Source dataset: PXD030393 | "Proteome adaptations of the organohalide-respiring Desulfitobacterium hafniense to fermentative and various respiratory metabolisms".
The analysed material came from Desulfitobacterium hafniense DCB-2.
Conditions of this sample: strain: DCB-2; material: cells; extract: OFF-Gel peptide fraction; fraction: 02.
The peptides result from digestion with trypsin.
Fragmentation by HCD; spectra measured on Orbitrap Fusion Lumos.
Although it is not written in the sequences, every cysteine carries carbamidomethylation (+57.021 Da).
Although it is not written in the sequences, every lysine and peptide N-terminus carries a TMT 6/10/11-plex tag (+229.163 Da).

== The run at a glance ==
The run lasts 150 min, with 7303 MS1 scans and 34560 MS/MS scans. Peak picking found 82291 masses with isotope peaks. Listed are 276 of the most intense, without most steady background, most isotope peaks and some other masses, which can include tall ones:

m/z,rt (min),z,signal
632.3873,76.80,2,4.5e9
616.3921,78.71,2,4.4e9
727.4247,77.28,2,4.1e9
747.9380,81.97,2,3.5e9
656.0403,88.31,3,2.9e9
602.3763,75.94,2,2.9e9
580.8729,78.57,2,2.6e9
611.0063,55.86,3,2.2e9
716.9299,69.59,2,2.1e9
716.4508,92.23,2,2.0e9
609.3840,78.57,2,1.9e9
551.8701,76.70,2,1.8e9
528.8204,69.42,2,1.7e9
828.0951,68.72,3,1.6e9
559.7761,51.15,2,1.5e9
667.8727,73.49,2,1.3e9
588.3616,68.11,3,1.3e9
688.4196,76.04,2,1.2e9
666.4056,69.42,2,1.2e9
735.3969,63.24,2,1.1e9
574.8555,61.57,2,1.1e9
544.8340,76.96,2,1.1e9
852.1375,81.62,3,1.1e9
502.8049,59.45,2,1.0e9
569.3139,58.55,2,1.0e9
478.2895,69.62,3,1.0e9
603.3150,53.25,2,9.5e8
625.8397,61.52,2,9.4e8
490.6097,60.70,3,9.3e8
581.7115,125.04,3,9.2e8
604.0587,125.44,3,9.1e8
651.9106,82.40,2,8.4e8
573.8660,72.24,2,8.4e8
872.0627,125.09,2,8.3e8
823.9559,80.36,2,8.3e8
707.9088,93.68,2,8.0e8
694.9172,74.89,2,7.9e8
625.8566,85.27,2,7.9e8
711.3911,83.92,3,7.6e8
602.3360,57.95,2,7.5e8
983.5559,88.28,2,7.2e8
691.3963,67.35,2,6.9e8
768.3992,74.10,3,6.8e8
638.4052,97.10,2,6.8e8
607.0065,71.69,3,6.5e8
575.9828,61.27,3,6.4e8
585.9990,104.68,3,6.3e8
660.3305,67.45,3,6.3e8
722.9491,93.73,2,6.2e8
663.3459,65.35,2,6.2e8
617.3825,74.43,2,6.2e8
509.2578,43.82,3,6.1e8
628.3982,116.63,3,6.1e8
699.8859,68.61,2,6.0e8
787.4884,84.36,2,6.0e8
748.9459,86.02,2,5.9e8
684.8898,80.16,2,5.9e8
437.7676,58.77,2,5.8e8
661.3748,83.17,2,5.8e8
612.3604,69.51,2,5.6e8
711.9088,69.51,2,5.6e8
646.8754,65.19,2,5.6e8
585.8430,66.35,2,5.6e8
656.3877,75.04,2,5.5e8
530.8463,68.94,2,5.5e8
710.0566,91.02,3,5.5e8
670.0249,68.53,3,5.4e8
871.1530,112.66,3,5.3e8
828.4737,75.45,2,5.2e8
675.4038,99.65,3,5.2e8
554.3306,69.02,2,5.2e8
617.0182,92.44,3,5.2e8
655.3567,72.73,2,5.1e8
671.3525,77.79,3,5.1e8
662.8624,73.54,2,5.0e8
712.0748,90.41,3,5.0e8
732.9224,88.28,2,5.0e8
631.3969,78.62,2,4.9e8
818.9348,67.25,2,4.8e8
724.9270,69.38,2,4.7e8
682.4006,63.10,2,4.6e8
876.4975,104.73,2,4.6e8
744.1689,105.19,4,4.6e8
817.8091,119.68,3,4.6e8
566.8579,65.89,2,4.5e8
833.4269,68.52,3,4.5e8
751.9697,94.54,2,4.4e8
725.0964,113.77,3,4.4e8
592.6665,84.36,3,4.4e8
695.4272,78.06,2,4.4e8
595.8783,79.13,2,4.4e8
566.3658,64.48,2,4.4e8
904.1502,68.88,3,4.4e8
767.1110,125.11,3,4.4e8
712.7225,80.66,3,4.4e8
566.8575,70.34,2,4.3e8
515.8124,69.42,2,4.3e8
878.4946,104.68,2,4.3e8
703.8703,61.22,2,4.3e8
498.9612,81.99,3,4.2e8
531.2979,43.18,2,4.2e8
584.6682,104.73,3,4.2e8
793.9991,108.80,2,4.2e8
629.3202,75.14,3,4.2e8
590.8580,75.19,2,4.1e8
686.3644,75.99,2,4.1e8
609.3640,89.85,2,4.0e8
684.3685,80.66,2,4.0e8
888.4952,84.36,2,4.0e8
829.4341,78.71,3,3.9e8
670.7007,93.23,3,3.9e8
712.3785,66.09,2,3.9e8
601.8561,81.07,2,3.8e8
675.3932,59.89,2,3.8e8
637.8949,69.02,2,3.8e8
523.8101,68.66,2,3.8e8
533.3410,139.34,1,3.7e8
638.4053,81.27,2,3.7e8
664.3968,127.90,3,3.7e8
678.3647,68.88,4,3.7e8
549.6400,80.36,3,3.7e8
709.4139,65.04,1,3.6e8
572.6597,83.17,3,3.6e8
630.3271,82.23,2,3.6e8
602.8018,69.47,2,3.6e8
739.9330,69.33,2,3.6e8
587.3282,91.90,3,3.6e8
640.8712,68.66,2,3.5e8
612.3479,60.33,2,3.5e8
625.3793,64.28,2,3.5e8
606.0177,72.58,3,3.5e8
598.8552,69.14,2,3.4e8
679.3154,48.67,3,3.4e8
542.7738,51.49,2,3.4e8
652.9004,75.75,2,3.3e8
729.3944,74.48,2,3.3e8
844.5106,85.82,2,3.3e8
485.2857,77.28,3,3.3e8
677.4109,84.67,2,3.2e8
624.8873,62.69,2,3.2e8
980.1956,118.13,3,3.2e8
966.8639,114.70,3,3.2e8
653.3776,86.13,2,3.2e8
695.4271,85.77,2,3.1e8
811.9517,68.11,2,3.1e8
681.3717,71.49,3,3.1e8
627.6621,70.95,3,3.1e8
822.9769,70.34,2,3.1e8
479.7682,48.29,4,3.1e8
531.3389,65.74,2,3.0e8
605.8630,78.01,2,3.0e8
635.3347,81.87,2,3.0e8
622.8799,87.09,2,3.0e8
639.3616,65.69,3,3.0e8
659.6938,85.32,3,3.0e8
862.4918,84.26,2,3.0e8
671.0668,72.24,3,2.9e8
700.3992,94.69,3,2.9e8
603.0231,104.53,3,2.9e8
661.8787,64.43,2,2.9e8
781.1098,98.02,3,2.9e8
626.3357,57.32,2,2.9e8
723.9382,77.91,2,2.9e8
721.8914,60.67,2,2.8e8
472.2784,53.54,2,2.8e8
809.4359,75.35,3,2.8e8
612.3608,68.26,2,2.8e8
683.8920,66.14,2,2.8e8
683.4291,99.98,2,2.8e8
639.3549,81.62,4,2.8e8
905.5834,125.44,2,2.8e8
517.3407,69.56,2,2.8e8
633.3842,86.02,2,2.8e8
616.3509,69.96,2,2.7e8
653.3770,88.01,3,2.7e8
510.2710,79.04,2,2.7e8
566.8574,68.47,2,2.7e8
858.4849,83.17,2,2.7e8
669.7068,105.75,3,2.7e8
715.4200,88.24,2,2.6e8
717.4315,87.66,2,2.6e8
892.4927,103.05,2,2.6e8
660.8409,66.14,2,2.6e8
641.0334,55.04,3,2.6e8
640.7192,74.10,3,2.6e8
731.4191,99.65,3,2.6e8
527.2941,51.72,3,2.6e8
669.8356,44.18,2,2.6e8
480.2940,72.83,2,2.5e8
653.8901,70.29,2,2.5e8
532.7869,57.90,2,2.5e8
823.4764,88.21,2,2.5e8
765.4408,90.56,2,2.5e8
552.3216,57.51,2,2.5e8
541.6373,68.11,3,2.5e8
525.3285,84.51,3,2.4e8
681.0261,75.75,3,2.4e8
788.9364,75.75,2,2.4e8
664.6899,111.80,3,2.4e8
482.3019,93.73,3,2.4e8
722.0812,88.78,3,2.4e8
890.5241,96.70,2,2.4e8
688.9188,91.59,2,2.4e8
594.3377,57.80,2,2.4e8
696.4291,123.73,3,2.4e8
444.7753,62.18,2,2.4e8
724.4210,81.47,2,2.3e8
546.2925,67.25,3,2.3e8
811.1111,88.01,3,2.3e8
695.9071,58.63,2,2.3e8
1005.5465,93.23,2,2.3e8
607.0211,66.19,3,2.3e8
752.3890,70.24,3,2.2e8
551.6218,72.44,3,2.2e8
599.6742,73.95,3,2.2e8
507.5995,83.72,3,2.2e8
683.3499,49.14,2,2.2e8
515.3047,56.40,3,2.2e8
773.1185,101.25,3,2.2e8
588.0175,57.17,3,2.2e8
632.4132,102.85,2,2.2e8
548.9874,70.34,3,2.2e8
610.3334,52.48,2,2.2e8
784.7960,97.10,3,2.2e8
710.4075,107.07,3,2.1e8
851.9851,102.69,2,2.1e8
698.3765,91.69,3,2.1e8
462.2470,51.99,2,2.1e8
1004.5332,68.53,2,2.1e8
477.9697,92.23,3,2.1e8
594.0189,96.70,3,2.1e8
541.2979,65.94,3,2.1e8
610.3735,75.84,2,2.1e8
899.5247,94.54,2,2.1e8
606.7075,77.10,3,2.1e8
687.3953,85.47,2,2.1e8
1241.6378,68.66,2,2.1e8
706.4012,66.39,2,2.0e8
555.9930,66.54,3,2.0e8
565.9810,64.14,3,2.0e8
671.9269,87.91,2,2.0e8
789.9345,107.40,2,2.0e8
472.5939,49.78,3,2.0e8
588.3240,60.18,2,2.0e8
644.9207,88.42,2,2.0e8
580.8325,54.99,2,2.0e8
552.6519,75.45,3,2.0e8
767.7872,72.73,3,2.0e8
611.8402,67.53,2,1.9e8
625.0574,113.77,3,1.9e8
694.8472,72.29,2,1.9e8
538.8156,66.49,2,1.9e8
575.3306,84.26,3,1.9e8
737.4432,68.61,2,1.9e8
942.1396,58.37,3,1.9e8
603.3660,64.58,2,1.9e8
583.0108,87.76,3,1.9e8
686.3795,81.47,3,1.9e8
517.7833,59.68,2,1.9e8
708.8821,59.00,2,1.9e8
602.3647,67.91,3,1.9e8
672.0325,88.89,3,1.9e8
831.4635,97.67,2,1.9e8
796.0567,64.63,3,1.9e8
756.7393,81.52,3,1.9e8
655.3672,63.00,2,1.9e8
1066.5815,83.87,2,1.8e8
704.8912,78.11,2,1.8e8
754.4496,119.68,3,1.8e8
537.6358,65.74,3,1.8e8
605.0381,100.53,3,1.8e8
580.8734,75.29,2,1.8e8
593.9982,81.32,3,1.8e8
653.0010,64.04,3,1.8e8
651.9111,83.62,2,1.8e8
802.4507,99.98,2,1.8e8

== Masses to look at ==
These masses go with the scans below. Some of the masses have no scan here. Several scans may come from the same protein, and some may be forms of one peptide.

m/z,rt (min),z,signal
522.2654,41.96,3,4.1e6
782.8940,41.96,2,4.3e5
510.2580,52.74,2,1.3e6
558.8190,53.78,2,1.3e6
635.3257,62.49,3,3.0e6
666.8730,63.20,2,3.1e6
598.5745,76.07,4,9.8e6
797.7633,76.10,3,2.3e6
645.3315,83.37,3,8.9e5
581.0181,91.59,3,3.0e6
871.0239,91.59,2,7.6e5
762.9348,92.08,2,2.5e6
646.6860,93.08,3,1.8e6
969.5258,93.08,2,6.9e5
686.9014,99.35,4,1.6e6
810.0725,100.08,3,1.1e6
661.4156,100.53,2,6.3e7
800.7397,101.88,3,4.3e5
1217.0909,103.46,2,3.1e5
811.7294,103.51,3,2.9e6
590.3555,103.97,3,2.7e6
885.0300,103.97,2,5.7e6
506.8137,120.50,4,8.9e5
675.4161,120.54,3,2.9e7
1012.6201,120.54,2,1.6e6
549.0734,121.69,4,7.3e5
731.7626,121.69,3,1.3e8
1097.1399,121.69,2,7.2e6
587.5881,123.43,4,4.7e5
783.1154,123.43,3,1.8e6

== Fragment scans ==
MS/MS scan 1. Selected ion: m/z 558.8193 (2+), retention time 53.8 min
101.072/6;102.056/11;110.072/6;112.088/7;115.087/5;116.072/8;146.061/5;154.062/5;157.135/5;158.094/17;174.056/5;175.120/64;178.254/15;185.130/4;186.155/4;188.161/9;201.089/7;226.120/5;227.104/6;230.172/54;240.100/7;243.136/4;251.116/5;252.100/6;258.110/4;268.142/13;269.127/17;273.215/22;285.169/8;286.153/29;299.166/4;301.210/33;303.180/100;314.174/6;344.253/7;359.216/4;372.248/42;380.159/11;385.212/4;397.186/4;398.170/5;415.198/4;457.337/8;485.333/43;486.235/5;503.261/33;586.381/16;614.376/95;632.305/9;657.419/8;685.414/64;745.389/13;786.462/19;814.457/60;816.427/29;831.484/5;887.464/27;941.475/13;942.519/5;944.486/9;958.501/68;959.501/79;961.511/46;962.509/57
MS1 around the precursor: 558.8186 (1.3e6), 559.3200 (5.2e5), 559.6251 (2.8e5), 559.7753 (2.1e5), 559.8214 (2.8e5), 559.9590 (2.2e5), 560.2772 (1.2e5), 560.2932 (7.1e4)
Interpretation: AALEAEQR
ID confidence: 0.99
Fragment annotation: immonium Q = 101.072, immonium E = 102.056, immonium R-17 = 112.088, internal-AL-28 = 157.135, y1-17 = 158.094, y1 = 175.120, internal-AL = 185.130, internal-EA = 201.089, tag ion = 230.172, internal-EQ-18 = 240.100, internal-LE = 243.136, internal-EQ = 258.110, a1 = 273.215, y2-18 = 285.169, y2-17 = 286.153, b1 = 301.210, y2 = 303.180, internal-ALE = 314.174, a2 = 344.253, b2 = 372.248, internal-ALEA = 385.212, y3-17 = 415.198, a3 = 457.337, b3 = 485.333, y4-17 = 486.235, y4 = 503.261, a4 = 586.381, b4 = 614.376, y5 = 632.305, a5 = 657.419, b5 = 685.414, y6 = 745.389, a6 = 786.462, b6 = 814.457, y7 = 816.427, b7 = 942.519

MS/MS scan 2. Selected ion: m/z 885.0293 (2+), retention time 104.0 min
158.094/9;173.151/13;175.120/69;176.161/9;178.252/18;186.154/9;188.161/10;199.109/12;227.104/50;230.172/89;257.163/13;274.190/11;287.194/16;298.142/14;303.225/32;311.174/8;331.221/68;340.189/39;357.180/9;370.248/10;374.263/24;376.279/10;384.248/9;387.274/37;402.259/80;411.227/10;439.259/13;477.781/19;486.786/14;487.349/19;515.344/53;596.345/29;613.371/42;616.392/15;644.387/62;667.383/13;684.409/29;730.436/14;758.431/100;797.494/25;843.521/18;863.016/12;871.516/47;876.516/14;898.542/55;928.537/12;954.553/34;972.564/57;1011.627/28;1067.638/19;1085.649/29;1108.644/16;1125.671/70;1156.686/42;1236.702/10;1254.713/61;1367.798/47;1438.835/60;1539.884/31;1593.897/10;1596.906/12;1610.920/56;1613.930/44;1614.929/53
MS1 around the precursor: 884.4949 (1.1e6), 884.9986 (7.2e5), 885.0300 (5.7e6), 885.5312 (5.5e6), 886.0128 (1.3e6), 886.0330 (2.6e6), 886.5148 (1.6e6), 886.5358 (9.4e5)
Interpretation: TALENITLAPEIVR
ID confidence: 0.99
Fragment annotation: y1-17 = 158.094, y1 = 175.120, internal-PE-28 = 199.109, internal-PE = 227.104, tag ion = 230.172, y2-17 = 257.163, y2 = 274.190, internal-APE = 298.142, a1 = 303.225, b1 = 331.221, internal-PEI = 340.189, internal-LEN = 357.180, y3-17 = 370.248, a2 = 374.263, b2-18 = 384.248, y3 = 387.274, b2 = 402.259, internal-LAPE = 411.227, internal-PEIV = 439.259, a3 = 487.349, b3 = 515.344, y5-17 = 596.345, y5 = 613.371, a4 = 616.392, b4 = 644.387, y6-17 = 667.383, y6 = 684.409, a5 = 730.436, b5 = 758.431, y7 = 797.494, a6 = 843.521, b6 = 871.516, parent-17^2 = 876.516, y8 = 898.542, b7-18 = 954.553, b7 = 972.564, y9 = 1011.627, b8-18 = 1067.638, b8 = 1085.649, y10-17 = 1108.644, y10 = 1125.671, b9 = 1156.686, b10-17 = 1236.702, y11 = 1254.713, y12 = 1367.798, y13 = 1438.835

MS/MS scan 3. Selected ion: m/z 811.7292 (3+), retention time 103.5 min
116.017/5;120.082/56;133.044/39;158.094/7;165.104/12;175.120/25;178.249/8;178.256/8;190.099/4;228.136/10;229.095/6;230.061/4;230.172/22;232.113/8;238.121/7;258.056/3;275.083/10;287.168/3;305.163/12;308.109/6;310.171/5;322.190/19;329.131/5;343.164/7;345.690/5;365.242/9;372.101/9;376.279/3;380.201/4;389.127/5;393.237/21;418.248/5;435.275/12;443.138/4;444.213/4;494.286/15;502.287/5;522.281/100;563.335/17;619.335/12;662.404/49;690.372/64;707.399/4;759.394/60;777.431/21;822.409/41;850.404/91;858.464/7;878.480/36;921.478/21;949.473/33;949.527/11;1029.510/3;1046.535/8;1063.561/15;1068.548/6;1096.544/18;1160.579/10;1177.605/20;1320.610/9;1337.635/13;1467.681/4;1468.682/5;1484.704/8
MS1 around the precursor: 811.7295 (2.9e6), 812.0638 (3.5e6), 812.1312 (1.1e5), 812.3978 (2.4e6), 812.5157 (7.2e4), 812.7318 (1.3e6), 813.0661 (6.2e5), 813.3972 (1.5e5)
Interpretation: YEPACVFCNNATDVQIFR
ID confidence: 0.99
Fragment annotation: immonium F = 120.082, immonium C(cam) = 133.044, y1-17 = 158.094, y1 = 175.120, internal-VQ = 228.136, internal-NN = 229.095, tag ion = 230.172, internal-CN = 275.083, y2-17 = 305.163, internal-FC = 308.109, y2 = 322.190, internal-PAC = 329.131, internal-DVQ = 343.164, a1 = 365.242, internal-CNN = 389.127, b1 = 393.237, y3-17 = 418.248, y3 = 435.275, internal-TDVQ = 444.213, a2 = 494.286, b2 = 522.281, y4 = 563.335, b3 = 619.335, y5 = 662.404, b4 = 690.372, y6 = 777.431, a5 = 822.409, b5 = 850.404, y7 = 878.480, a6 = 921.478, b6 = 949.473, y9-17 = 1046.535, y9 = 1063.561, a7 = 1068.548, b7 = 1096.544, y10-17 = 1160.579, y10 = 1177.605, y11-17 = 1320.610, y11 = 1337.635, y12-17 = 1467.681, y12-17 isotope = 1468.682, y12 = 1484.704

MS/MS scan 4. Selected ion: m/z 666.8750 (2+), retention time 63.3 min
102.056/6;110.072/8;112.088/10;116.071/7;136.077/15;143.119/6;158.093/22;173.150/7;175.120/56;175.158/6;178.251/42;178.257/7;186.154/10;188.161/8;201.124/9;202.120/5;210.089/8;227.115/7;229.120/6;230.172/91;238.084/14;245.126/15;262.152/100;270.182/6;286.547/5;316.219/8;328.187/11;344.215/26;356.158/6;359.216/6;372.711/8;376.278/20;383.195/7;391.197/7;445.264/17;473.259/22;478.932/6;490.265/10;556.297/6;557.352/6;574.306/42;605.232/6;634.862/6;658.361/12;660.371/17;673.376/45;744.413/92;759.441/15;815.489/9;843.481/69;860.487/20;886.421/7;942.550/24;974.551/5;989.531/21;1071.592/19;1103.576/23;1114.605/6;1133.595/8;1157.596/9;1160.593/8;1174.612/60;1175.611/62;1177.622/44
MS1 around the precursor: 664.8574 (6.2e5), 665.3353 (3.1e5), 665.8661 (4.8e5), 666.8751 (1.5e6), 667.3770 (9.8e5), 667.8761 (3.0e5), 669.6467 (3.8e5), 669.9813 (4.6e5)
Interpretation: NETVAVVQ(+0.98)SR
ID confidence: 0.99
Fragment annotation: immonium E = 102.056, immonium R-17 = 112.088, y1-17 = 158.093, y1 = 175.120, internal-TV = 201.124, internal-VQ(+0.98) = 229.120, tag ion = 230.172, y2-17 = 245.126, y2 = 262.152, internal-VAV = 270.182, a1 = 316.219, internal-VVQ(+0.98) = 328.187, b1 = 344.215, y3 = 391.197, a2 = 445.264, b2 = 473.259, y4 = 490.265, b3-18 = 556.297, b3 = 574.306, parent-17^2 = 658.361, y6 = 660.371, b4 = 673.376, b5 = 744.413, y7 = 759.441, a6 = 815.489, b6 = 843.481, y8 = 860.487, b7 = 942.550, y9 = 989.531, b8 = 1071.592

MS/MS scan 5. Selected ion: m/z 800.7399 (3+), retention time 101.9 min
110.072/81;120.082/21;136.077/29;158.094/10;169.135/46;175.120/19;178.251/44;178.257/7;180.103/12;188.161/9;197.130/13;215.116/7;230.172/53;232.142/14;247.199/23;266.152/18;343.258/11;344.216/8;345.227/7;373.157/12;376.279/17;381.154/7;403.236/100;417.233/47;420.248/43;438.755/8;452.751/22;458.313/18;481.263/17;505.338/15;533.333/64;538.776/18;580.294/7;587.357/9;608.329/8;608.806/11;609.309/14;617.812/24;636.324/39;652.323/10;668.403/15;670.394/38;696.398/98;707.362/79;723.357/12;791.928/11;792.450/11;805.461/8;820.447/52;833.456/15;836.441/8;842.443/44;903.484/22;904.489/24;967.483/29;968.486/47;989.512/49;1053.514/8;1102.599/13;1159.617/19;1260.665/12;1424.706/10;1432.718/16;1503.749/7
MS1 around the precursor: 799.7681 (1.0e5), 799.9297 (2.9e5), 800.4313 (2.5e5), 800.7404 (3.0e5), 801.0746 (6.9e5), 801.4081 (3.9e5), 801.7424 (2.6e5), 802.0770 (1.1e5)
Interpretation: W(+3.99)IYHAGDTGLFGDM(+15.99)ELIGR
ID confidence: 0.90
Fragment annotation: immonium H = 110.072, immonium F = 120.082, immonium Y = 136.077, y1-17 = 158.094, y1 = 175.120, y2-17 = 215.116, tag ion = 230.172, y2 = 232.142, y3 = 345.227, internal-HAGD = 381.154, b4^2 = 417.233, b1 = 420.248, b5^2 = 452.751, y4 = 458.313, b6^2 = 481.263, a2 = 505.338, b2 = 533.333, b7^2 = 538.776, b8-18^2 = 580.294, y5 = 587.357, b9-18^2 = 608.806, b9-18^2 isotope = 609.309, b9^2 = 617.812, a3 = 668.403, y6-64 = 670.394, b3 = 696.398, a4 = 805.461, b4 = 833.456, y8-64 = 842.443, b5 = 904.489, y9-64 = 989.512, y9 = 1053.514, y10-64 = 1102.599, y11-64 = 1159.617, y12-64 = 1260.665, y14-64 = 1432.718, y15-64 = 1503.749

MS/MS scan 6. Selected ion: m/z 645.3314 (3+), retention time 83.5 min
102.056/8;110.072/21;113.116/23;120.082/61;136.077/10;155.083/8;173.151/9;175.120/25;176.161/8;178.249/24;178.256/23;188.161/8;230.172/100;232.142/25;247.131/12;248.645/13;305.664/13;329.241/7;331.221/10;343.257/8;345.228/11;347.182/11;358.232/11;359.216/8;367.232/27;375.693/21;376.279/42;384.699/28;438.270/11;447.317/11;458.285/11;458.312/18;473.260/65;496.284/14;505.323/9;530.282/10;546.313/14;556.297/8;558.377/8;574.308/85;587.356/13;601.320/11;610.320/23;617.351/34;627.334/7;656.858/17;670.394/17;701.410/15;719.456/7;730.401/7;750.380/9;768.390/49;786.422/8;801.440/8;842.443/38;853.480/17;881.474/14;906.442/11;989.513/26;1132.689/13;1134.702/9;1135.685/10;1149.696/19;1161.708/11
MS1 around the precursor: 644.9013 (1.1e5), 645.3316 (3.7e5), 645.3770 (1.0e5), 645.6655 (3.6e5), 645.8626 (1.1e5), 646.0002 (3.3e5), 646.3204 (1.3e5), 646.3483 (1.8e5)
Relative to scan 5, the neutral mass is about 466.23 Da lighter. Recurring here: scan 5's y1, y2, y3, y4 and y5. Shifted by that mass, divided by the ion's charge: scan 5's b4 to 367.232 (b1 here), b5 to 438.270 (b2 here), b7^2 to 305.664 (b4^2 here), b9^2 to 384.699 (b6^2 here).
Interpretation: HAGDTGLFGDM(+15.99)ELIGR
ID confidence: 0.99
Fragment annotation: immonium E = 102.056, immonium H = 110.072, immonium F = 120.082, y1 = 175.120, tag ion = 230.172, y2 = 232.142, b4^2 = 305.664, y3 = 345.228, b5-18^2 = 347.182, b1 = 367.232, b6-18^2 = 375.693, b6^2 = 384.699, b2 = 438.270, y4 = 458.312, y5 = 587.356, b4 = 610.320, y6-64 = 670.394, b6-18 = 750.380, b6 = 768.390, y8-64 = 842.443, a7 = 853.480, b7 = 881.474, y8 = 906.442, y9-64 = 989.513

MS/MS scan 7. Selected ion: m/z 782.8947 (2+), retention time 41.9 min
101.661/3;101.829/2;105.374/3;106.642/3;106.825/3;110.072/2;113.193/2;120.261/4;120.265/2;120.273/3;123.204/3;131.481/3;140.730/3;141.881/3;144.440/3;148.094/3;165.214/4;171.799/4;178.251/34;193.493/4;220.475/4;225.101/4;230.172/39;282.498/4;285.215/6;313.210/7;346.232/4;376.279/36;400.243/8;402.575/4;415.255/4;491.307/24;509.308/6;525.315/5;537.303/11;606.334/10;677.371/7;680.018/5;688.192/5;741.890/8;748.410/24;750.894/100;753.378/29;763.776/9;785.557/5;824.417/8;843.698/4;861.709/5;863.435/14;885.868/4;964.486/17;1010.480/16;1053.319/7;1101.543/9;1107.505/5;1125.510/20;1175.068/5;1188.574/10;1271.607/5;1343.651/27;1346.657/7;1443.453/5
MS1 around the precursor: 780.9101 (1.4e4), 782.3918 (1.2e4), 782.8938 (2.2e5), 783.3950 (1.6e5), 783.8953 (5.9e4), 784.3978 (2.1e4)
Interpretation: M(+15.99)SHTDAADDK
ID confidence: 0.99
Fragment annotation: immonium H = 110.072, tag ion = 230.172, y1 = 376.279, b2-64 = 400.243, y2 = 491.307, b3-64 = 537.303, y3 = 606.334, y4 = 677.371, y5 = 748.410, parent-64^2 = 750.894, b5-64 = 753.378, b6-64 = 824.417, y6 = 863.435, y7 = 964.486, b8-64 = 1010.480, y8 = 1101.543, b9-64 = 1125.510, y9 = 1188.574

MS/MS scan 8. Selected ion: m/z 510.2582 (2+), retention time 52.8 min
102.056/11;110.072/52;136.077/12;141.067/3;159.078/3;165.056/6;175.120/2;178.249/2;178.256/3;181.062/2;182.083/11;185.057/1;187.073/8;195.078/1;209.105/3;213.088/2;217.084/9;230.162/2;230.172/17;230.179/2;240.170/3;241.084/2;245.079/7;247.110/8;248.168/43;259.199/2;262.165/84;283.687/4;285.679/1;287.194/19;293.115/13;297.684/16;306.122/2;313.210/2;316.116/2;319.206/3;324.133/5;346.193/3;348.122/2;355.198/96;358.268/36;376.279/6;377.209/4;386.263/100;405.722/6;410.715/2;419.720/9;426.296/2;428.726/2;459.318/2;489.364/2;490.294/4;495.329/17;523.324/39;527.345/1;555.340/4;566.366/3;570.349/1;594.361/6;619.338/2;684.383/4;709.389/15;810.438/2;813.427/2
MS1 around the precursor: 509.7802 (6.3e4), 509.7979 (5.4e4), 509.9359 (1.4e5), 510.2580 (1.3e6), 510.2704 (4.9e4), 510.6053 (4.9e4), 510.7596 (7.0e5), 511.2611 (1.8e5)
Interpretation: GVHADEY
ID confidence: 0.95
Fragment annotation: immonium E = 102.056, immonium H = 110.072, immonium Y = 136.077, internal-AD-28 = 159.078, y1 = 182.083, internal-AD = 187.073, internal-HA = 209.105, internal-DE-28 = 217.084, tag ion = 230.172, internal-DE = 245.079, a1 = 259.199, b1 = 287.194, y2-18 = 293.115, b4^2 = 297.684, internal-ADE = 316.116, internal-HAD = 324.133, b5-18^2 = 346.193, b5^2 = 355.198, a2 = 358.268, b2 = 386.263, b6-18^2 = 410.715, b6^2 = 419.720, a3 = 495.329, b3 = 523.324, a4 = 566.366, b4 = 594.361, b5 = 709.389

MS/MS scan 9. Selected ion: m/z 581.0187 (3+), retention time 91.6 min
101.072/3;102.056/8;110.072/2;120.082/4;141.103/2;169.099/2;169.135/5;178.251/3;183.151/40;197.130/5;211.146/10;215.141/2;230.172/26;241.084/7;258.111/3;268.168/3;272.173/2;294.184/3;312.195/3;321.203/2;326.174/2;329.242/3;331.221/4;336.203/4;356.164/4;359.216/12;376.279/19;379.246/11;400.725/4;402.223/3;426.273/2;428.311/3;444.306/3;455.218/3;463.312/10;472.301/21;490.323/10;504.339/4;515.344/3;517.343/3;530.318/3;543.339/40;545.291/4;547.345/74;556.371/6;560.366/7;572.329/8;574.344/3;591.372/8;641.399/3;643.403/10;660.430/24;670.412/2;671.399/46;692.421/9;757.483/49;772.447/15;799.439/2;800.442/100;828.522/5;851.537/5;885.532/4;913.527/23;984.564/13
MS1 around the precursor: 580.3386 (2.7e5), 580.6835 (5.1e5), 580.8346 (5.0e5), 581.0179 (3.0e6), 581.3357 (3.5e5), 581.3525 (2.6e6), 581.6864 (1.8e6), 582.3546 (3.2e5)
Interpretation: ELAQELAPIGNK
ID confidence: 0.99
Fragment annotation: immonium Q = 101.072, immonium E = 102.056, internal-AP-28 = 141.103, internal-AP = 169.099, internal-PI-28 = 183.151, internal-PI = 211.146, tag ion = 230.172, internal-QE = 258.111, internal-PIG = 268.168, a1 = 331.221, b1 = 359.216, y1 = 376.279, y5^2 = 379.246, a2 = 444.306, b2 = 472.301, y2 = 490.323, a3 = 515.344, y3-17 = 530.318, b3 = 543.339, y3 = 547.345, y4-17 = 643.403, y4 = 660.430, b4 = 671.399, y5 = 757.483, a5 = 772.447, b5 = 800.442, y6 = 828.522, a6 = 885.532, b6 = 913.527, b7 = 984.564

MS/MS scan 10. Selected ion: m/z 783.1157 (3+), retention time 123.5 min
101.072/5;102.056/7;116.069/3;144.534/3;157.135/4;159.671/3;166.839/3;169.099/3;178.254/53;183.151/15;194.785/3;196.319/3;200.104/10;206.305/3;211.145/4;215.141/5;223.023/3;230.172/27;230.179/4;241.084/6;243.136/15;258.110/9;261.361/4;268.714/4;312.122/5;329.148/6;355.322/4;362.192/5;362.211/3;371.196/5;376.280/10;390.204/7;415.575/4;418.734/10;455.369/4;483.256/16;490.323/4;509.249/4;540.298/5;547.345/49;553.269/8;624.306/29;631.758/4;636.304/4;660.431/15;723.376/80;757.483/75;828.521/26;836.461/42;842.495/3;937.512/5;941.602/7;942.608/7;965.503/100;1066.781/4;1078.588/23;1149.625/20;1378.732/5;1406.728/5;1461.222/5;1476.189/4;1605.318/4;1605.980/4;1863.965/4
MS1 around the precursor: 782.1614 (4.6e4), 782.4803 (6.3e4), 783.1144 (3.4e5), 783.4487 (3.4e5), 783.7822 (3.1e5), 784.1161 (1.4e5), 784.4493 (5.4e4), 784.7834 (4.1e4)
Relative to scan 9, this peptide measures about 606.29 Da heavier. Recurring here: scan 9's y1, y2, y3, y4, y5 and y6. Shifted by that mass: that scan's b1 to 965.503 (b6 here), b2 to 1078.588 (b7 here), b3 to 1149.625 (b8 here), b5 to 1406.728 (b10 here).
Interpretation: CYAVLELAQELAPIGNK
ID confidence: 0.99
Fragment annotation: immonium Q = 101.072, immonium E = 102.056, internal-AP = 169.099, internal-PI-28 = 183.151, internal-AQ = 200.104, internal-PI = 211.145, internal-LE-28 = 215.141, tag ion = 230.172, internal-LE = 243.136, internal-QE = 258.110, internal-AQE = 329.148, a1 = 362.211, internal-QEL = 371.196, y1 = 376.280, b1 = 390.204, y2 = 490.323, y3 = 547.345, b2 = 553.269, b3 = 624.306, y4 = 660.431, b4 = 723.376, y5 = 757.483, y6 = 828.521, b5 = 836.461, a6 = 937.512, y7 = 941.602, y7 isotope = 942.608, b6 = 965.503, b7 = 1078.588, b8 = 1149.625, a10 = 1378.732, b10 = 1406.728

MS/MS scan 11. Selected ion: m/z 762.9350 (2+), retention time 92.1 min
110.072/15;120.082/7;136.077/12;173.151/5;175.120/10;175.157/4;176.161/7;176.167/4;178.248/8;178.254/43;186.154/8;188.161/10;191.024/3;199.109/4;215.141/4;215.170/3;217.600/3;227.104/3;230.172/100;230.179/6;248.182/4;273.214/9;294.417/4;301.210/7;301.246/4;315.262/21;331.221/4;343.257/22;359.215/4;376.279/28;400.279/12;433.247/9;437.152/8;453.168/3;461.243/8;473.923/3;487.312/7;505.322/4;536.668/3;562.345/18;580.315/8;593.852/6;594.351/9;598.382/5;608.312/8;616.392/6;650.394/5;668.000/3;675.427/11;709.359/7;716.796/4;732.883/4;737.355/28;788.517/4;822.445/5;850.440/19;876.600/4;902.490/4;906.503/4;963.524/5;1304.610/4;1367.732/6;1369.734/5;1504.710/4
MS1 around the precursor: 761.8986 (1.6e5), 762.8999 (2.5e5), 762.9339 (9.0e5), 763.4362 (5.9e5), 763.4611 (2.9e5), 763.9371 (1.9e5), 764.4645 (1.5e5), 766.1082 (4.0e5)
Interpretation: ACFEIIGEK
ID confidence: 0.99
Fragment annotation: immonium F = 120.082, tag ion = 230.172, a1 = 273.214, b1 = 301.210, y1 = 376.279, a2 = 433.247, internal-CFE = 437.152, b2 = 461.243, y2-18 = 487.312, y2 = 505.322, y3 = 562.345, a3 = 580.315, b3 = 608.312, y4 = 675.427, a4 = 709.359, b4 = 737.355, y5 = 788.517, a5 = 822.445, b5 = 850.440, b6 = 963.524

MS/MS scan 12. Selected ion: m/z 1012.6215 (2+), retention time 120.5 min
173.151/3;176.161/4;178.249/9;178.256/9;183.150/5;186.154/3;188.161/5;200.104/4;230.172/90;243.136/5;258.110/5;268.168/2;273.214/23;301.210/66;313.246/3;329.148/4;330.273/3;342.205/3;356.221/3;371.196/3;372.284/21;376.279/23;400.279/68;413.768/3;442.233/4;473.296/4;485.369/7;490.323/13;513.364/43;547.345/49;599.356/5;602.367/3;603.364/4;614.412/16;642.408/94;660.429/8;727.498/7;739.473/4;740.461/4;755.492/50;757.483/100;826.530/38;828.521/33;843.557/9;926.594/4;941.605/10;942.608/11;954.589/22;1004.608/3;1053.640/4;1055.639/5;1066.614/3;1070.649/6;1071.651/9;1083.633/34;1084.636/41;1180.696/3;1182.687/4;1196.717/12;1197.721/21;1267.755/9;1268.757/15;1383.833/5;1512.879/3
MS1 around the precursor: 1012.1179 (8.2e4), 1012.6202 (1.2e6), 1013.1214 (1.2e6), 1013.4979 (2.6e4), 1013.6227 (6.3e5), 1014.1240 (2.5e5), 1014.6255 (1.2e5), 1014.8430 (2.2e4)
Against scan 9, this peptide measures about 283.19 Da heavier. The peaks in common include that scan's y1, y2, y3, y4, y5 and y6. Moved by the same mass: that scan's b1 to 642.408 (b4 here), b2 to 755.492 (b5 here), b3 to 826.530 (b6 here), b4 to 954.589 (b7 here), b5 to 1083.633 (b8 here).
Interpretation: AVLELAQELAPIGNK
ID confidence: 0.99
Fragment annotation: internal-AQ = 200.104, tag ion = 230.172, internal-LE = 243.136, internal-QE = 258.110, internal-PIG = 268.168, a1 = 273.214, b1 = 301.210, internal-AQE = 329.148, internal-VLE = 342.205, internal-LEL = 356.221, internal-QEL = 371.196, a2 = 372.284, y1 = 376.279, b2 = 400.279, internal-ELAQ = 442.233, y2-17 = 473.296, a3 = 485.369, y2 = 490.323, b3 = 513.364, y3 = 547.345, a4 = 614.412, b4 = 642.408, y4 = 660.429, a5 = 727.498, y5-17 = 740.461, b5 = 755.492, y5 = 757.483, b6 = 826.530, y6 = 828.521, a7 = 926.594, y7 = 941.605, y7 isotope = 942.608, b7 = 954.589, a8 = 1055.639, b8-17 = 1066.614, y8 = 1070.649, b8 = 1083.633, b8 isotope = 1084.636, y9-18 = 1180.696, b9 = 1196.717, b10 = 1267.755

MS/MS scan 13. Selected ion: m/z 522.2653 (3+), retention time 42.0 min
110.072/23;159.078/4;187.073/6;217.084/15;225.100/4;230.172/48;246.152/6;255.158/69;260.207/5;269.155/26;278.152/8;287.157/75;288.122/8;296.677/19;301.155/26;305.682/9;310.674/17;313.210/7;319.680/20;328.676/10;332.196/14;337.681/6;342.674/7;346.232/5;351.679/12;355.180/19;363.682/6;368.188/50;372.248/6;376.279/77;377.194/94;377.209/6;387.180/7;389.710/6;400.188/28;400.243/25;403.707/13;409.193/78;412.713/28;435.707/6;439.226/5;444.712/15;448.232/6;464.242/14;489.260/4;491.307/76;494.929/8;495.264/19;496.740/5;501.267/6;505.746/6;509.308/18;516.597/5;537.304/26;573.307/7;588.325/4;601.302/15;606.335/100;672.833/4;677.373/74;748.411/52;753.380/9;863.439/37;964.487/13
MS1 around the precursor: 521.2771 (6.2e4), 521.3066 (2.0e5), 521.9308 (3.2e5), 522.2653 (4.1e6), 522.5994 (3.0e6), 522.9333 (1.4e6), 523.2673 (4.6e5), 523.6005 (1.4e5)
Same neutral mass as scan 7, at another charge and at about the same time. Shared peaks include that scan's y1, y2, y3, y4, y5, y6 and y7.
Interpretation: M(+15.99)SHTDAADDK
ID confidence: 0.99
Fragment annotation: immonium H = 110.072, internal-DA-28 = 159.078, internal-DA = 187.073, internal-TD = 217.084, internal-SH = 225.100, tag ion = 230.172, internal-TDA = 288.122, b3^2 = 301.155, b4-18^2 = 342.674, b4^2 = 351.679, y1 = 376.279, b1 = 377.209, b5-18^2 = 400.188, b2-64 = 400.243, b5^2 = 409.193, b6-18^2 = 435.707, b6^2 = 444.712, b2 = 464.242, y2 = 491.307, b3-64 = 537.304, a3 = 573.307, y3-18 = 588.325, b3 = 601.302, y3 = 606.335, y4 = 677.373, y5 = 748.411, b5-64 = 753.380, y6 = 863.439, y7 = 964.487

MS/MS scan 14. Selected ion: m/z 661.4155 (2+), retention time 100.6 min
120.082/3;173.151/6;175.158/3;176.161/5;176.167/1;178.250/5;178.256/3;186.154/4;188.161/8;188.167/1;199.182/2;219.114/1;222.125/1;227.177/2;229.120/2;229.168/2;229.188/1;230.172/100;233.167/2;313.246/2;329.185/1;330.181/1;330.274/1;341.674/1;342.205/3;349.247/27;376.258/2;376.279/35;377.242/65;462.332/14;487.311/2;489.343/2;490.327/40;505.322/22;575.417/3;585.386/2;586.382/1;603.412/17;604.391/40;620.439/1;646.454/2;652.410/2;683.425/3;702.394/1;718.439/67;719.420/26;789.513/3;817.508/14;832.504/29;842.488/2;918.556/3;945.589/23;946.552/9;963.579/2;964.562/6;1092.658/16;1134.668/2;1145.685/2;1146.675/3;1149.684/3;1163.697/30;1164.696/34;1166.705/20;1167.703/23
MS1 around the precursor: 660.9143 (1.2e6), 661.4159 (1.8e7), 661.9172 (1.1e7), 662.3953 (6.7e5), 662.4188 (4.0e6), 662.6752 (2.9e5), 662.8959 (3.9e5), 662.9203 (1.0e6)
Interpretation: FIIDVEK
ID confidence: 0.99
Fragment annotation: immonium F = 120.082, internal-II-28 = 199.182, internal-II = 227.177, internal-ID = 229.120, tag ion = 230.172, internal-IID = 342.205, a1 = 349.247, y1 = 376.279, b1 = 377.242, a2 = 462.332, y2-18 = 487.311, b2 = 490.327, y2 = 505.322, a3 = 575.417, y3-18 = 586.382, b3 = 603.412, y3 = 604.391, parent-18^2 = 652.410, y4-17 = 702.394, b4 = 718.439, y4 = 719.420, a5 = 789.513, b5 = 817.508, y5 = 832.504, a6 = 918.556, y6 = 945.589, b6 = 946.552

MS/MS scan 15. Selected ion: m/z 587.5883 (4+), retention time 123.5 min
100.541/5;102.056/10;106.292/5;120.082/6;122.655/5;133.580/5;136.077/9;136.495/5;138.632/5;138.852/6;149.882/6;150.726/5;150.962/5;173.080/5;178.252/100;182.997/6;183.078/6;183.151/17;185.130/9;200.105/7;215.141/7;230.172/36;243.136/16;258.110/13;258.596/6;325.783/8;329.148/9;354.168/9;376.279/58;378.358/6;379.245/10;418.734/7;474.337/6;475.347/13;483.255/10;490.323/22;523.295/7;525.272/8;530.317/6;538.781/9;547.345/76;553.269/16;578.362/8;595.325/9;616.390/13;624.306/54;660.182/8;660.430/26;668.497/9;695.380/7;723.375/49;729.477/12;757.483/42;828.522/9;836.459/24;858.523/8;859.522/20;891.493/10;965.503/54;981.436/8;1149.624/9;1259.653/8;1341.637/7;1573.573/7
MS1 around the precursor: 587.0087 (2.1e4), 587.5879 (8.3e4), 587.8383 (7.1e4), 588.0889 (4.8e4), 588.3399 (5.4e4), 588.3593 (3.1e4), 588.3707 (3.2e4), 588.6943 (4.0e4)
Same neutral mass as scan 10, in a different charge state and at about the same time. Recurring here: that scan's b6, b8, y1, y2, y3, y4, y5 and y6.
Interpretation: CYAVLELAQELAPIGNK
ID confidence: 0.99
Fragment annotation: immonium E = 102.056, immonium Y = 136.077, internal-LA = 185.130, internal-AQ = 200.105, internal-LE-28 = 215.141, tag ion = 230.172, internal-LE = 243.136, internal-QE = 258.110, internal-AQE = 329.148, y1 = 376.279, y5^2 = 379.245, y2 = 490.323, a2 = 525.272, y3-17 = 530.317, y3 = 547.345, b2 = 553.269, b3 = 624.306, y4 = 660.430, a4 = 695.380, b4 = 723.375, y5 = 757.483, y6 = 828.522, b5 = 836.459, b6 = 965.503, b8 = 1149.624

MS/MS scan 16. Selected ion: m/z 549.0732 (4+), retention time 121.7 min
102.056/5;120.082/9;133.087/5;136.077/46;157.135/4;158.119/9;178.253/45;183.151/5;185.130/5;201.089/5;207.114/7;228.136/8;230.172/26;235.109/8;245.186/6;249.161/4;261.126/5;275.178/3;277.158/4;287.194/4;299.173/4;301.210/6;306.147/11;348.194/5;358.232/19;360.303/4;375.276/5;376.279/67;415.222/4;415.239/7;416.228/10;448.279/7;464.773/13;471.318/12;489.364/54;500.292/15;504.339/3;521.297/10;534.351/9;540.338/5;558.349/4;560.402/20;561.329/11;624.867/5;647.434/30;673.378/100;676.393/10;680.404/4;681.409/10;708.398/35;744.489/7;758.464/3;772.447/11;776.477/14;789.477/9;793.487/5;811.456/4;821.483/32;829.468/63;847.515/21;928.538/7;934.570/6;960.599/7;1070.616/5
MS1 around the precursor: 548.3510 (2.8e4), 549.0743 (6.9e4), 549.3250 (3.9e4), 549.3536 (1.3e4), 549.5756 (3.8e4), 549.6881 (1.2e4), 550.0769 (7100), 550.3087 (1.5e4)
Interpretation: GAISDVGVAAYLAESALK
ID confidence: 0.99
Fragment annotation: immonium E = 102.056, immonium Y = 136.077, internal-AI-28 = 157.135, internal-AI = 185.130, internal-AE = 201.089, internal-AY-28 = 207.114, internal-GVA = 228.136, tag ion = 230.172, internal-AY = 235.109, y2^2 = 245.186, internal-YL-28 = 249.161, internal-YL = 277.158, b1 = 287.194, internal-GVAA = 299.173, internal-AAY = 306.147, internal-AYL = 348.194, b2 = 358.232, y1 = 376.279, internal-ISDV = 415.222, b3 = 471.318, y2 = 489.364, b4-18 = 540.338, b4 = 558.349, y3 = 560.402, y10-17^2 = 624.867, y4 = 647.434, b5 = 673.378, y5-18 = 758.464, b6 = 772.447, y5 = 776.477, b7-18 = 811.456, b7 = 829.468, y6 = 847.515, b8 = 928.538, y7 = 960.599, b10 = 1070.616

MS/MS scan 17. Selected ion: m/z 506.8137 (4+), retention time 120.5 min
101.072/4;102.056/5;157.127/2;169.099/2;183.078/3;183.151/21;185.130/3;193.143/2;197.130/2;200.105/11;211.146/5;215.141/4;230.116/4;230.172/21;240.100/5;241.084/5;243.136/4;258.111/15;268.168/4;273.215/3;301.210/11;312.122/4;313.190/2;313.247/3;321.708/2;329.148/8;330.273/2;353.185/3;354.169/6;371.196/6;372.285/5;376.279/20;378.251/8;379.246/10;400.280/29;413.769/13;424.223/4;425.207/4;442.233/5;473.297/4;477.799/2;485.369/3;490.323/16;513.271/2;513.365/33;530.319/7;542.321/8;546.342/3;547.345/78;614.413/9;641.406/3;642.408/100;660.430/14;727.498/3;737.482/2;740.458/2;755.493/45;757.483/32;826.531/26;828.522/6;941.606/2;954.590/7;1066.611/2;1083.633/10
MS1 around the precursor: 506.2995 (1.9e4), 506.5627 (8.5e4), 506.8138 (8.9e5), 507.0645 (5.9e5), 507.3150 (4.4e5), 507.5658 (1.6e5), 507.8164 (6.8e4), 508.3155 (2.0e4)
The same neutral mass as scan 12, in a different charge state and at about the same time. The peaks in common include scan 12's b8, y1, y2, y3, y4, y5, y6 and y7.
Interpretation: AVLELAQELAPIGNK
ID confidence: 0.99
Fragment annotation: immonium Q = 101.072, immonium E = 102.056, internal-AP = 169.099, internal-PI-28 = 183.151, internal-LA = 185.130, internal-AQ = 200.105, internal-PI = 211.146, internal-LE-28 = 215.141, internal-QE-28 = 230.116, tag ion = 230.172, internal-QE-18 = 240.100, internal-LE = 243.136, internal-QE = 258.111, internal-PIG = 268.168, a1 = 273.215, b1 = 301.210, internal-LAQ = 313.190, internal-AQE = 329.148, internal-QEL-18 = 353.185, internal-QEL = 371.196, a2 = 372.285, y1 = 376.279, y5^2 = 379.246, b2 = 400.280, internal-ELAQ = 442.233, y2-17 = 473.297, a3 = 485.369, y2 = 490.323, b3 = 513.365, y3-17 = 530.319, y3 = 547.345, a4 = 614.413, b4 = 642.408, y4 = 660.430, a5 = 727.498, b5-18 = 737.482, y5-17 = 740.458, b5 = 755.493, y5 = 757.483, b6 = 826.531, y6 = 828.522, y7 = 941.606, b7 = 954.590, b8-17 = 1066.611, b8 = 1083.633

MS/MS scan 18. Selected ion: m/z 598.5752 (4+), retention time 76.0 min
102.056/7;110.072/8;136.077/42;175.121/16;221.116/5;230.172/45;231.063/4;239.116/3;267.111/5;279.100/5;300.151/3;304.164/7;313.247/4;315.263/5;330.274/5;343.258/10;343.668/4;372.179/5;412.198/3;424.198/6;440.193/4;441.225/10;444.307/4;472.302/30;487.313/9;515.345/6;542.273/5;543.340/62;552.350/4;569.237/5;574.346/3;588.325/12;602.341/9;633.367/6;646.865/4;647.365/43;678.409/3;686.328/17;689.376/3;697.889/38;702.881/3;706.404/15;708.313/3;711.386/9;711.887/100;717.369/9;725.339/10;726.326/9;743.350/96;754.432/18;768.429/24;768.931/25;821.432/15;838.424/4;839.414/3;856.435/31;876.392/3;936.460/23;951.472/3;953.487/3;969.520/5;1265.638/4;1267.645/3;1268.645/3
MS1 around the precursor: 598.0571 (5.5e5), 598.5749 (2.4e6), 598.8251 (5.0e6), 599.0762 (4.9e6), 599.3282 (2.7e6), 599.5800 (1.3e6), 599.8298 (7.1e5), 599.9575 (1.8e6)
Interpretation: LEAYDDKELIGSGTHER
ID confidence: 0.99
Fragment annotation: immonium E = 102.056, immonium H = 110.072, immonium Y = 136.077, y1 = 175.121, y3^2 = 221.116, tag ion = 230.172, internal-DD = 231.063, internal-TH = 239.116, internal-HE = 267.111, internal-YD = 279.100, y5^2 = 300.151, y2 = 304.164, a1 = 315.263, b1 = 343.258, y6^2 = 343.668, y7^2 = 372.179, y3-17 = 424.198, y3 = 441.225, a2 = 444.307, b2 = 472.302, internal-KE = 487.313, a3 = 515.345, y4 = 542.273, b3 = 543.340, internal-DDK = 588.325, internal-DKE = 602.341, b7^2 = 647.365, a4 = 678.409, y6 = 686.328, b8-18^2 = 702.881, b4 = 706.404, b8^2 = 711.887, internal-DDKE = 717.369, y7-18 = 725.339, y7-17 = 726.326, y7 = 743.350, b9^2 = 768.429, b9^2 isotope = 768.931, b5 = 821.432, y8-18 = 838.424, y8-17 = 839.414, y8 = 856.435, b6 = 936.460, y9 = 969.520

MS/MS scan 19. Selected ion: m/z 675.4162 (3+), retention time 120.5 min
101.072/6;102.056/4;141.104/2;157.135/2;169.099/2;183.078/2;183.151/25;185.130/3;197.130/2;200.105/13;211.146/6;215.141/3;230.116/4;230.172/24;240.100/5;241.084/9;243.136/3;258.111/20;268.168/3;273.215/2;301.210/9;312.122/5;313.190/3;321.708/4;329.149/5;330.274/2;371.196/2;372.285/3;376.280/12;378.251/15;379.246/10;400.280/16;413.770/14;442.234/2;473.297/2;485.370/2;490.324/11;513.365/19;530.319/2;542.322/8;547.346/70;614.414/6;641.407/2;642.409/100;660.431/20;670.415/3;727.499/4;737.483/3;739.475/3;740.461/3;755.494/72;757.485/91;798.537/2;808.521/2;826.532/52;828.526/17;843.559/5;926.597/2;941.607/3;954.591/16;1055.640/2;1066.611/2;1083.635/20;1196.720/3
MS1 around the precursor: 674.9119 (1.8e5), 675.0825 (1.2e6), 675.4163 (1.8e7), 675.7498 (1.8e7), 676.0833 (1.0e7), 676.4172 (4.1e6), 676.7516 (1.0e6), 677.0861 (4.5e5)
The same neutral mass as scan 17, in a different charge state and at about the same time. Shared peaks include that scan's y1, y2, y3, y4, y5, y5^2, y6 and y7.
Interpretation: AVLELAQELAPIGNK
ID confidence: 0.99
Fragment annotation: immonium Q = 101.072, immonium E = 102.056, internal-AP-28 = 141.104, internal-LA-28 = 157.135, internal-AP = 169.099, internal-PI-28 = 183.151, internal-LA = 185.130, internal-AQ = 200.105, internal-PI = 211.146, internal-LE-28 = 215.141, internal-QE-28 = 230.116, tag ion = 230.172, internal-QE-18 = 240.100, internal-LE = 243.136, internal-QE = 258.111, internal-PIG = 268.168, a1 = 273.215, b1 = 301.210, internal-LAQ = 313.190, internal-AQE = 329.149, internal-QEL = 371.196, a2 = 372.285, y1 = 376.280, y5^2 = 379.246, b2 = 400.280, internal-ELAQ = 442.234, y2-17 = 473.297, a3 = 485.370, y2 = 490.324, b3 = 513.365, y3-17 = 530.319, y3 = 547.346, a4 = 614.414, b4 = 642.409, y4 = 660.431, a5 = 727.499, b5-18 = 737.483, y5-17 = 740.461, b5 = 755.494, y5 = 757.485, a6 = 798.537, b6-18 = 808.521, b6 = 826.532, y6 = 828.526, a7 = 926.597, y7 = 941.607, b7 = 954.591, a8 = 1055.640, b8-17 = 1066.611, b8 = 1083.635, b9 = 1196.720

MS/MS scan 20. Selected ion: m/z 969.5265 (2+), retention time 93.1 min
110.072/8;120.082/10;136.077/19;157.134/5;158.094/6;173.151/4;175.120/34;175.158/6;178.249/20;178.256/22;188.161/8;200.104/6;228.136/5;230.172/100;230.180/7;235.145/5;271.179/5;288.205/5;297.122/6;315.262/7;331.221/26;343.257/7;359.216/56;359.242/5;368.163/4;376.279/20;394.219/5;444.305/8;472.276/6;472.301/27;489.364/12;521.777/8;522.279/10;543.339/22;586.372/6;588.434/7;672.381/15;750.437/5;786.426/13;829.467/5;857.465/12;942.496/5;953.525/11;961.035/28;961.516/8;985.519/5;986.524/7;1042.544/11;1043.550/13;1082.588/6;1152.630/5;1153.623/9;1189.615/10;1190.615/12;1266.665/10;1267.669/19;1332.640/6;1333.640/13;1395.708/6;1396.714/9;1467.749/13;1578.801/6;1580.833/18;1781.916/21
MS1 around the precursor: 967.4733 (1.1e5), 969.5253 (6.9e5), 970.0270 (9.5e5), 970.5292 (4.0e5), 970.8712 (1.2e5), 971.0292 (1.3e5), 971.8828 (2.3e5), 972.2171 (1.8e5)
Interpretation: ELAENAQGFYVQAIR
ID confidence: 0.99
Fragment annotation: immonium F = 120.082, immonium Y = 136.077, y1-17 = 158.094, y1 = 175.120, tag ion = 230.172, y2-17 = 271.179, y2 = 288.205, a1 = 331.221, b1 = 359.216, y3 = 359.242, internal-GFY = 368.163, a2 = 444.305, b2 = 472.301, b3 = 543.339, y5 = 586.372, b4 = 672.381, b5 = 786.426, a6 = 829.467, b6 = 857.465, y8 = 953.525, b7 = 985.519, b8 = 1042.544, b8 isotope = 1043.550, y10 = 1152.630, b9 = 1189.615, b9 isotope = 1190.615, y11 = 1266.665, y12 = 1395.708, y12 isotope = 1396.714

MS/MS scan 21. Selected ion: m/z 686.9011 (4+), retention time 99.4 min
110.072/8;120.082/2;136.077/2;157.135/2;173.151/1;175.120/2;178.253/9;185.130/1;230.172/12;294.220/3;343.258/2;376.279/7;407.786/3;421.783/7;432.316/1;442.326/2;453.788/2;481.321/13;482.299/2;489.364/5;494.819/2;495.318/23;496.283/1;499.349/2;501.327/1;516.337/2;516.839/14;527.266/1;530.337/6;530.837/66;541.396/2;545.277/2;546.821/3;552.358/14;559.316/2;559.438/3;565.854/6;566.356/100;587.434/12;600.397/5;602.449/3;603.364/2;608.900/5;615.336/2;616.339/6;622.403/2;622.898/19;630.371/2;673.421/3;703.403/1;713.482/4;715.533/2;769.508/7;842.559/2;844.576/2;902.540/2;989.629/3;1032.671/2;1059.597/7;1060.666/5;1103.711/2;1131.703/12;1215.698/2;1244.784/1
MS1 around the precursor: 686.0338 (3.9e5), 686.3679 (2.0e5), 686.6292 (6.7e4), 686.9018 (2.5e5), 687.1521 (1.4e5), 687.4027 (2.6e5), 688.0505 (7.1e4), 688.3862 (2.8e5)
Interpretation: IVVLDHGELAEAGTHEELLLK
ID confidence: 0.90
Fragment annotation: immonium H = 110.072, tag ion = 230.172, b1 = 343.258, y1 = 376.279, b2 = 442.326, b6^2 = 453.788, b7^2 = 482.299, y2 = 489.364, b3 = 541.396, b8^2 = 546.821, y3 = 602.449, b9^2 = 603.364, b11^2 = 703.403, y4 = 715.533, b5 = 769.508, y5 = 844.576

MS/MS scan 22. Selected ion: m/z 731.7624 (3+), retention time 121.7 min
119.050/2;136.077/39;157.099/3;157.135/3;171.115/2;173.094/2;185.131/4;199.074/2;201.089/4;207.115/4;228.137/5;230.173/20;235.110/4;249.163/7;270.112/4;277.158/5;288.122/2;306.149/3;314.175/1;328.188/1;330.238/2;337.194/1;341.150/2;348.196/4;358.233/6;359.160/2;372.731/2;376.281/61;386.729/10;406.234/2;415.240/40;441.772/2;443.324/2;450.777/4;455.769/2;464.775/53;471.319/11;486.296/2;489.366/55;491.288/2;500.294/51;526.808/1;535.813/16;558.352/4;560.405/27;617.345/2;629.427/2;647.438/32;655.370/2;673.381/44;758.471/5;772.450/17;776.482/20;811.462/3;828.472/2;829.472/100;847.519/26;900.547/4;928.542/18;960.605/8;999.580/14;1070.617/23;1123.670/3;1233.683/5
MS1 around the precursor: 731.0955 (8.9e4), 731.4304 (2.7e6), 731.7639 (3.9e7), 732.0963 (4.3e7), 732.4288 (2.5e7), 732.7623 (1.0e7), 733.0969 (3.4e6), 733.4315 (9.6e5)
Same neutral mass as scan 16, at another charge and at about the same time. The peaks in common include that scan's b10, y1, y2, y3, y4, y5, y6 and y7.
Interpretation: GAISDVGVAAYLAESALK
ID confidence: 0.99
Fragment annotation: immonium Y = 136.077, internal-VG = 157.099, internal-AI-28 = 157.135, internal-VA = 171.115, internal-AE-28 = 173.094, internal-AI = 185.131, internal-AE = 201.089, internal-AY-28 = 207.115, internal-GVA = 228.137, tag ion = 230.173, internal-AY = 235.110, internal-YL-28 = 249.163, internal-AES-18 = 270.112, internal-YL = 277.158, internal-AES = 288.122, internal-AAY = 306.149, internal-LAE = 314.175, a2 = 330.238, internal-AYL = 348.196, b2 = 358.233, internal-SDVG = 359.160, y1 = 376.281, a3 = 443.324, b3 = 471.319, y2 = 489.366, b4 = 558.352, y3 = 560.405, y4-18 = 629.427, y4 = 647.438, b5-18 = 655.370, b5 = 673.381, y5-18 = 758.471, b6 = 772.450, y5 = 776.482, b7-18 = 811.462, b7 = 829.472, y6 = 847.519, a8 = 900.547, b8 = 928.542, y7 = 960.605, b9 = 999.580, b10 = 1070.617, y8 = 1123.670, b11 = 1233.683

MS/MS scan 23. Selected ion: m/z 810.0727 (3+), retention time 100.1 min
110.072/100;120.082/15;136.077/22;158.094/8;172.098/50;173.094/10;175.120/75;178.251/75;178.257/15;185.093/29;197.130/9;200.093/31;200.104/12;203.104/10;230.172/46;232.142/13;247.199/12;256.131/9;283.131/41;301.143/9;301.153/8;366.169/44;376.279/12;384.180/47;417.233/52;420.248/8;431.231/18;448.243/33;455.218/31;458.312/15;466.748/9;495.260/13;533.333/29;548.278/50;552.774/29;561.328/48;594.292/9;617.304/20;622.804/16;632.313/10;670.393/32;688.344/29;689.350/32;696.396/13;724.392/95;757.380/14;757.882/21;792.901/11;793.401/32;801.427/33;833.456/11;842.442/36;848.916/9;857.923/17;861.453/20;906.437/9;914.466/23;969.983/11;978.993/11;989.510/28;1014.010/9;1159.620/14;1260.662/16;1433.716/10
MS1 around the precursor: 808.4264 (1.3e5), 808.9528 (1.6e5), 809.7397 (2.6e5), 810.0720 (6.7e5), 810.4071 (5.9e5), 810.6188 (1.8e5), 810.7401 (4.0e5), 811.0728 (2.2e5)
Against scan 5, the neutral mass is about 28.00 Da heavier. Recurring here: that scan's y1, y2 and y4. Moved by the same mass, divided by the ion's charge: scan 5's b1 to 448.243, b2 to 561.328, b3 to 724.392, b4 to 861.453, b4^2 to 431.231.
Interpretation: W(+31.99)IYHAGDTGLFGDM(+15.99)ELIGR
ID confidence: 0.90
Fragment annotation: immonium H = 110.072, immonium F = 120.082, immonium Y = 136.077, y1-17 = 158.094, y1 = 175.120, tag ion = 230.172, y2 = 232.142, a1 = 420.248, b4^2 = 431.231, b1 = 448.243, y4 = 458.312, b5^2 = 466.748, b6^2 = 495.260, a2 = 533.333, b7^2 = 552.774, b2 = 561.328, b8-18^2 = 594.292, b9-18^2 = 622.804, y6-64 = 670.393, b10^2 = 688.344, a3 = 696.396, b3 = 724.392, a4 = 833.456, y8-64 = 842.442, b4 = 861.453, y8 = 906.437, b6 = 989.510, y11-64 = 1159.620, y12-64 = 1260.662

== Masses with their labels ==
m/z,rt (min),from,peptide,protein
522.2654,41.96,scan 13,M(+15.99)SHTDAADDK,ABC transporter related (B8G1N4)
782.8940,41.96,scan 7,M(+15.99)SHTDAADDK,ABC transporter related (B8G1N4)
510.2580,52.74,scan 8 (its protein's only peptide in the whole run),GVHADEY,Polysulphide reductase NrfD (B8G2M7) (rests on one peptide)
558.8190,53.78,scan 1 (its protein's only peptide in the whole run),AALEAEQR,histidine kinase (B8FPP8) (rests on one peptide)
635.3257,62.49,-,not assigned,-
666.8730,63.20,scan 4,NETVAVVQ(+0.98)SR,Formiminotransferase-cyclodeaminase (B8FQ52)
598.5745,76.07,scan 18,LEAYDDKELIGSGTHER,Thioesterase superfamily protein (B8G028)
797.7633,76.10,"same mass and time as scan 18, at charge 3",LEAYDDKELIGSGTHER,Thioesterase superfamily protein (B8G028)
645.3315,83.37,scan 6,HAGDTGLFGDM(+15.99)ELIGR,DSY1309
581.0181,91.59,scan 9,ELAQELAPIGNK,Formiminotransferase-cyclodeaminase (B8FQ52)
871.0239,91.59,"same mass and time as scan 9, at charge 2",ELAQELAPIGNK,Formiminotransferase-cyclodeaminase (B8FQ52)
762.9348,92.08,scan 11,ACFEIIGEK,DSY1309
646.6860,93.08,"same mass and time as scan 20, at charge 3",ELAENAQGFYVQAIR,ABC transporter related (B8G1N4)
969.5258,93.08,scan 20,ELAENAQGFYVQAIR,ABC transporter related (B8G1N4)
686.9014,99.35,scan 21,IVVLDHGELAEAGTHEELLLK,ABC transporter related (B8G1N4)
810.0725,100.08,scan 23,W(+31.99)IYHAGDTGLFGDM(+15.99)ELIGR,DSY1309
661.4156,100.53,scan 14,FIIDVEK,Thioesterase superfamily protein (B8G028)
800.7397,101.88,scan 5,W(+3.99)IYHAGDTGLFGDM(+15.99)ELIGR,DSY1309
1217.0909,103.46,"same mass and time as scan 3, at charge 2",YEPACVFCNNATDVQIFR,"Transcriptional regulator, AbrB family (B8FY29)"
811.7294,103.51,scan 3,YEPACVFCNNATDVQIFR,"Transcriptional regulator, AbrB family (B8FY29)"
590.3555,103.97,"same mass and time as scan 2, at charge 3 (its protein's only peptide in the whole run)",TALENITLAPEIVR,ABC transporter related (B8FYZ3) (rests on one peptide)
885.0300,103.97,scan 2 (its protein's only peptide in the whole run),TALENITLAPEIVR,ABC transporter related (B8FYZ3) (rests on one peptide)
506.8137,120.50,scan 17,AVLELAQELAPIGNK,Formiminotransferase-cyclodeaminase (B8FQ52)
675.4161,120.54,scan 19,AVLELAQELAPIGNK,Formiminotransferase-cyclodeaminase (B8FQ52)
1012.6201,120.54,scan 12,AVLELAQELAPIGNK,Formiminotransferase-cyclodeaminase (B8FQ52)
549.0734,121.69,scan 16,GAISDVGVAAYLAESALK,Formiminotransferase-cyclodeaminase (B8FQ52)
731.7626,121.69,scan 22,GAISDVGVAAYLAESALK,Formiminotransferase-cyclodeaminase (B8FQ52)
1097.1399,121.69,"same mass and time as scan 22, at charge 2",GAISDVGVAAYLAESALK,Formiminotransferase-cyclodeaminase (B8FQ52)
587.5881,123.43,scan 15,CYAVLELAQELAPIGNK,Formiminotransferase-cyclodeaminase (B8FQ52)
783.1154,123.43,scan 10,CYAVLELAQELAPIGNK,Formiminotransferase-cyclodeaminase (B8FQ52)

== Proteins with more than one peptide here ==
- Scans 4, 9, 10, 12, 15, 16, 17, 19 and 22: 5 peptides of Formiminotransferase-cyclodeaminase (Dhaf_3495, B8FQ52). These scans cover residues 129-163 and 201-210 of its 211 residues.
- Scans 5, 6, 11 and 23: 3 peptides of UPF0173 metal-dependent hydrolase DSY1309 (DSY1309, Q24XZ4). These scans cover residues 12-20 and 142-160 of its 236 residues.
- Scans 7, 13, 20 and 21: 3 peptides of ABC transporter related (Dhaf_0340, B8G1N4). These scans cover residues 220-234, 434-443 and 542-562 of its 580 residues.
- Scans 14 and 18: 2 peptides of Thioesterase superfamily protein (Dhaf_3066, B8G028). These scans cover residues 95-118 of its 131 residues.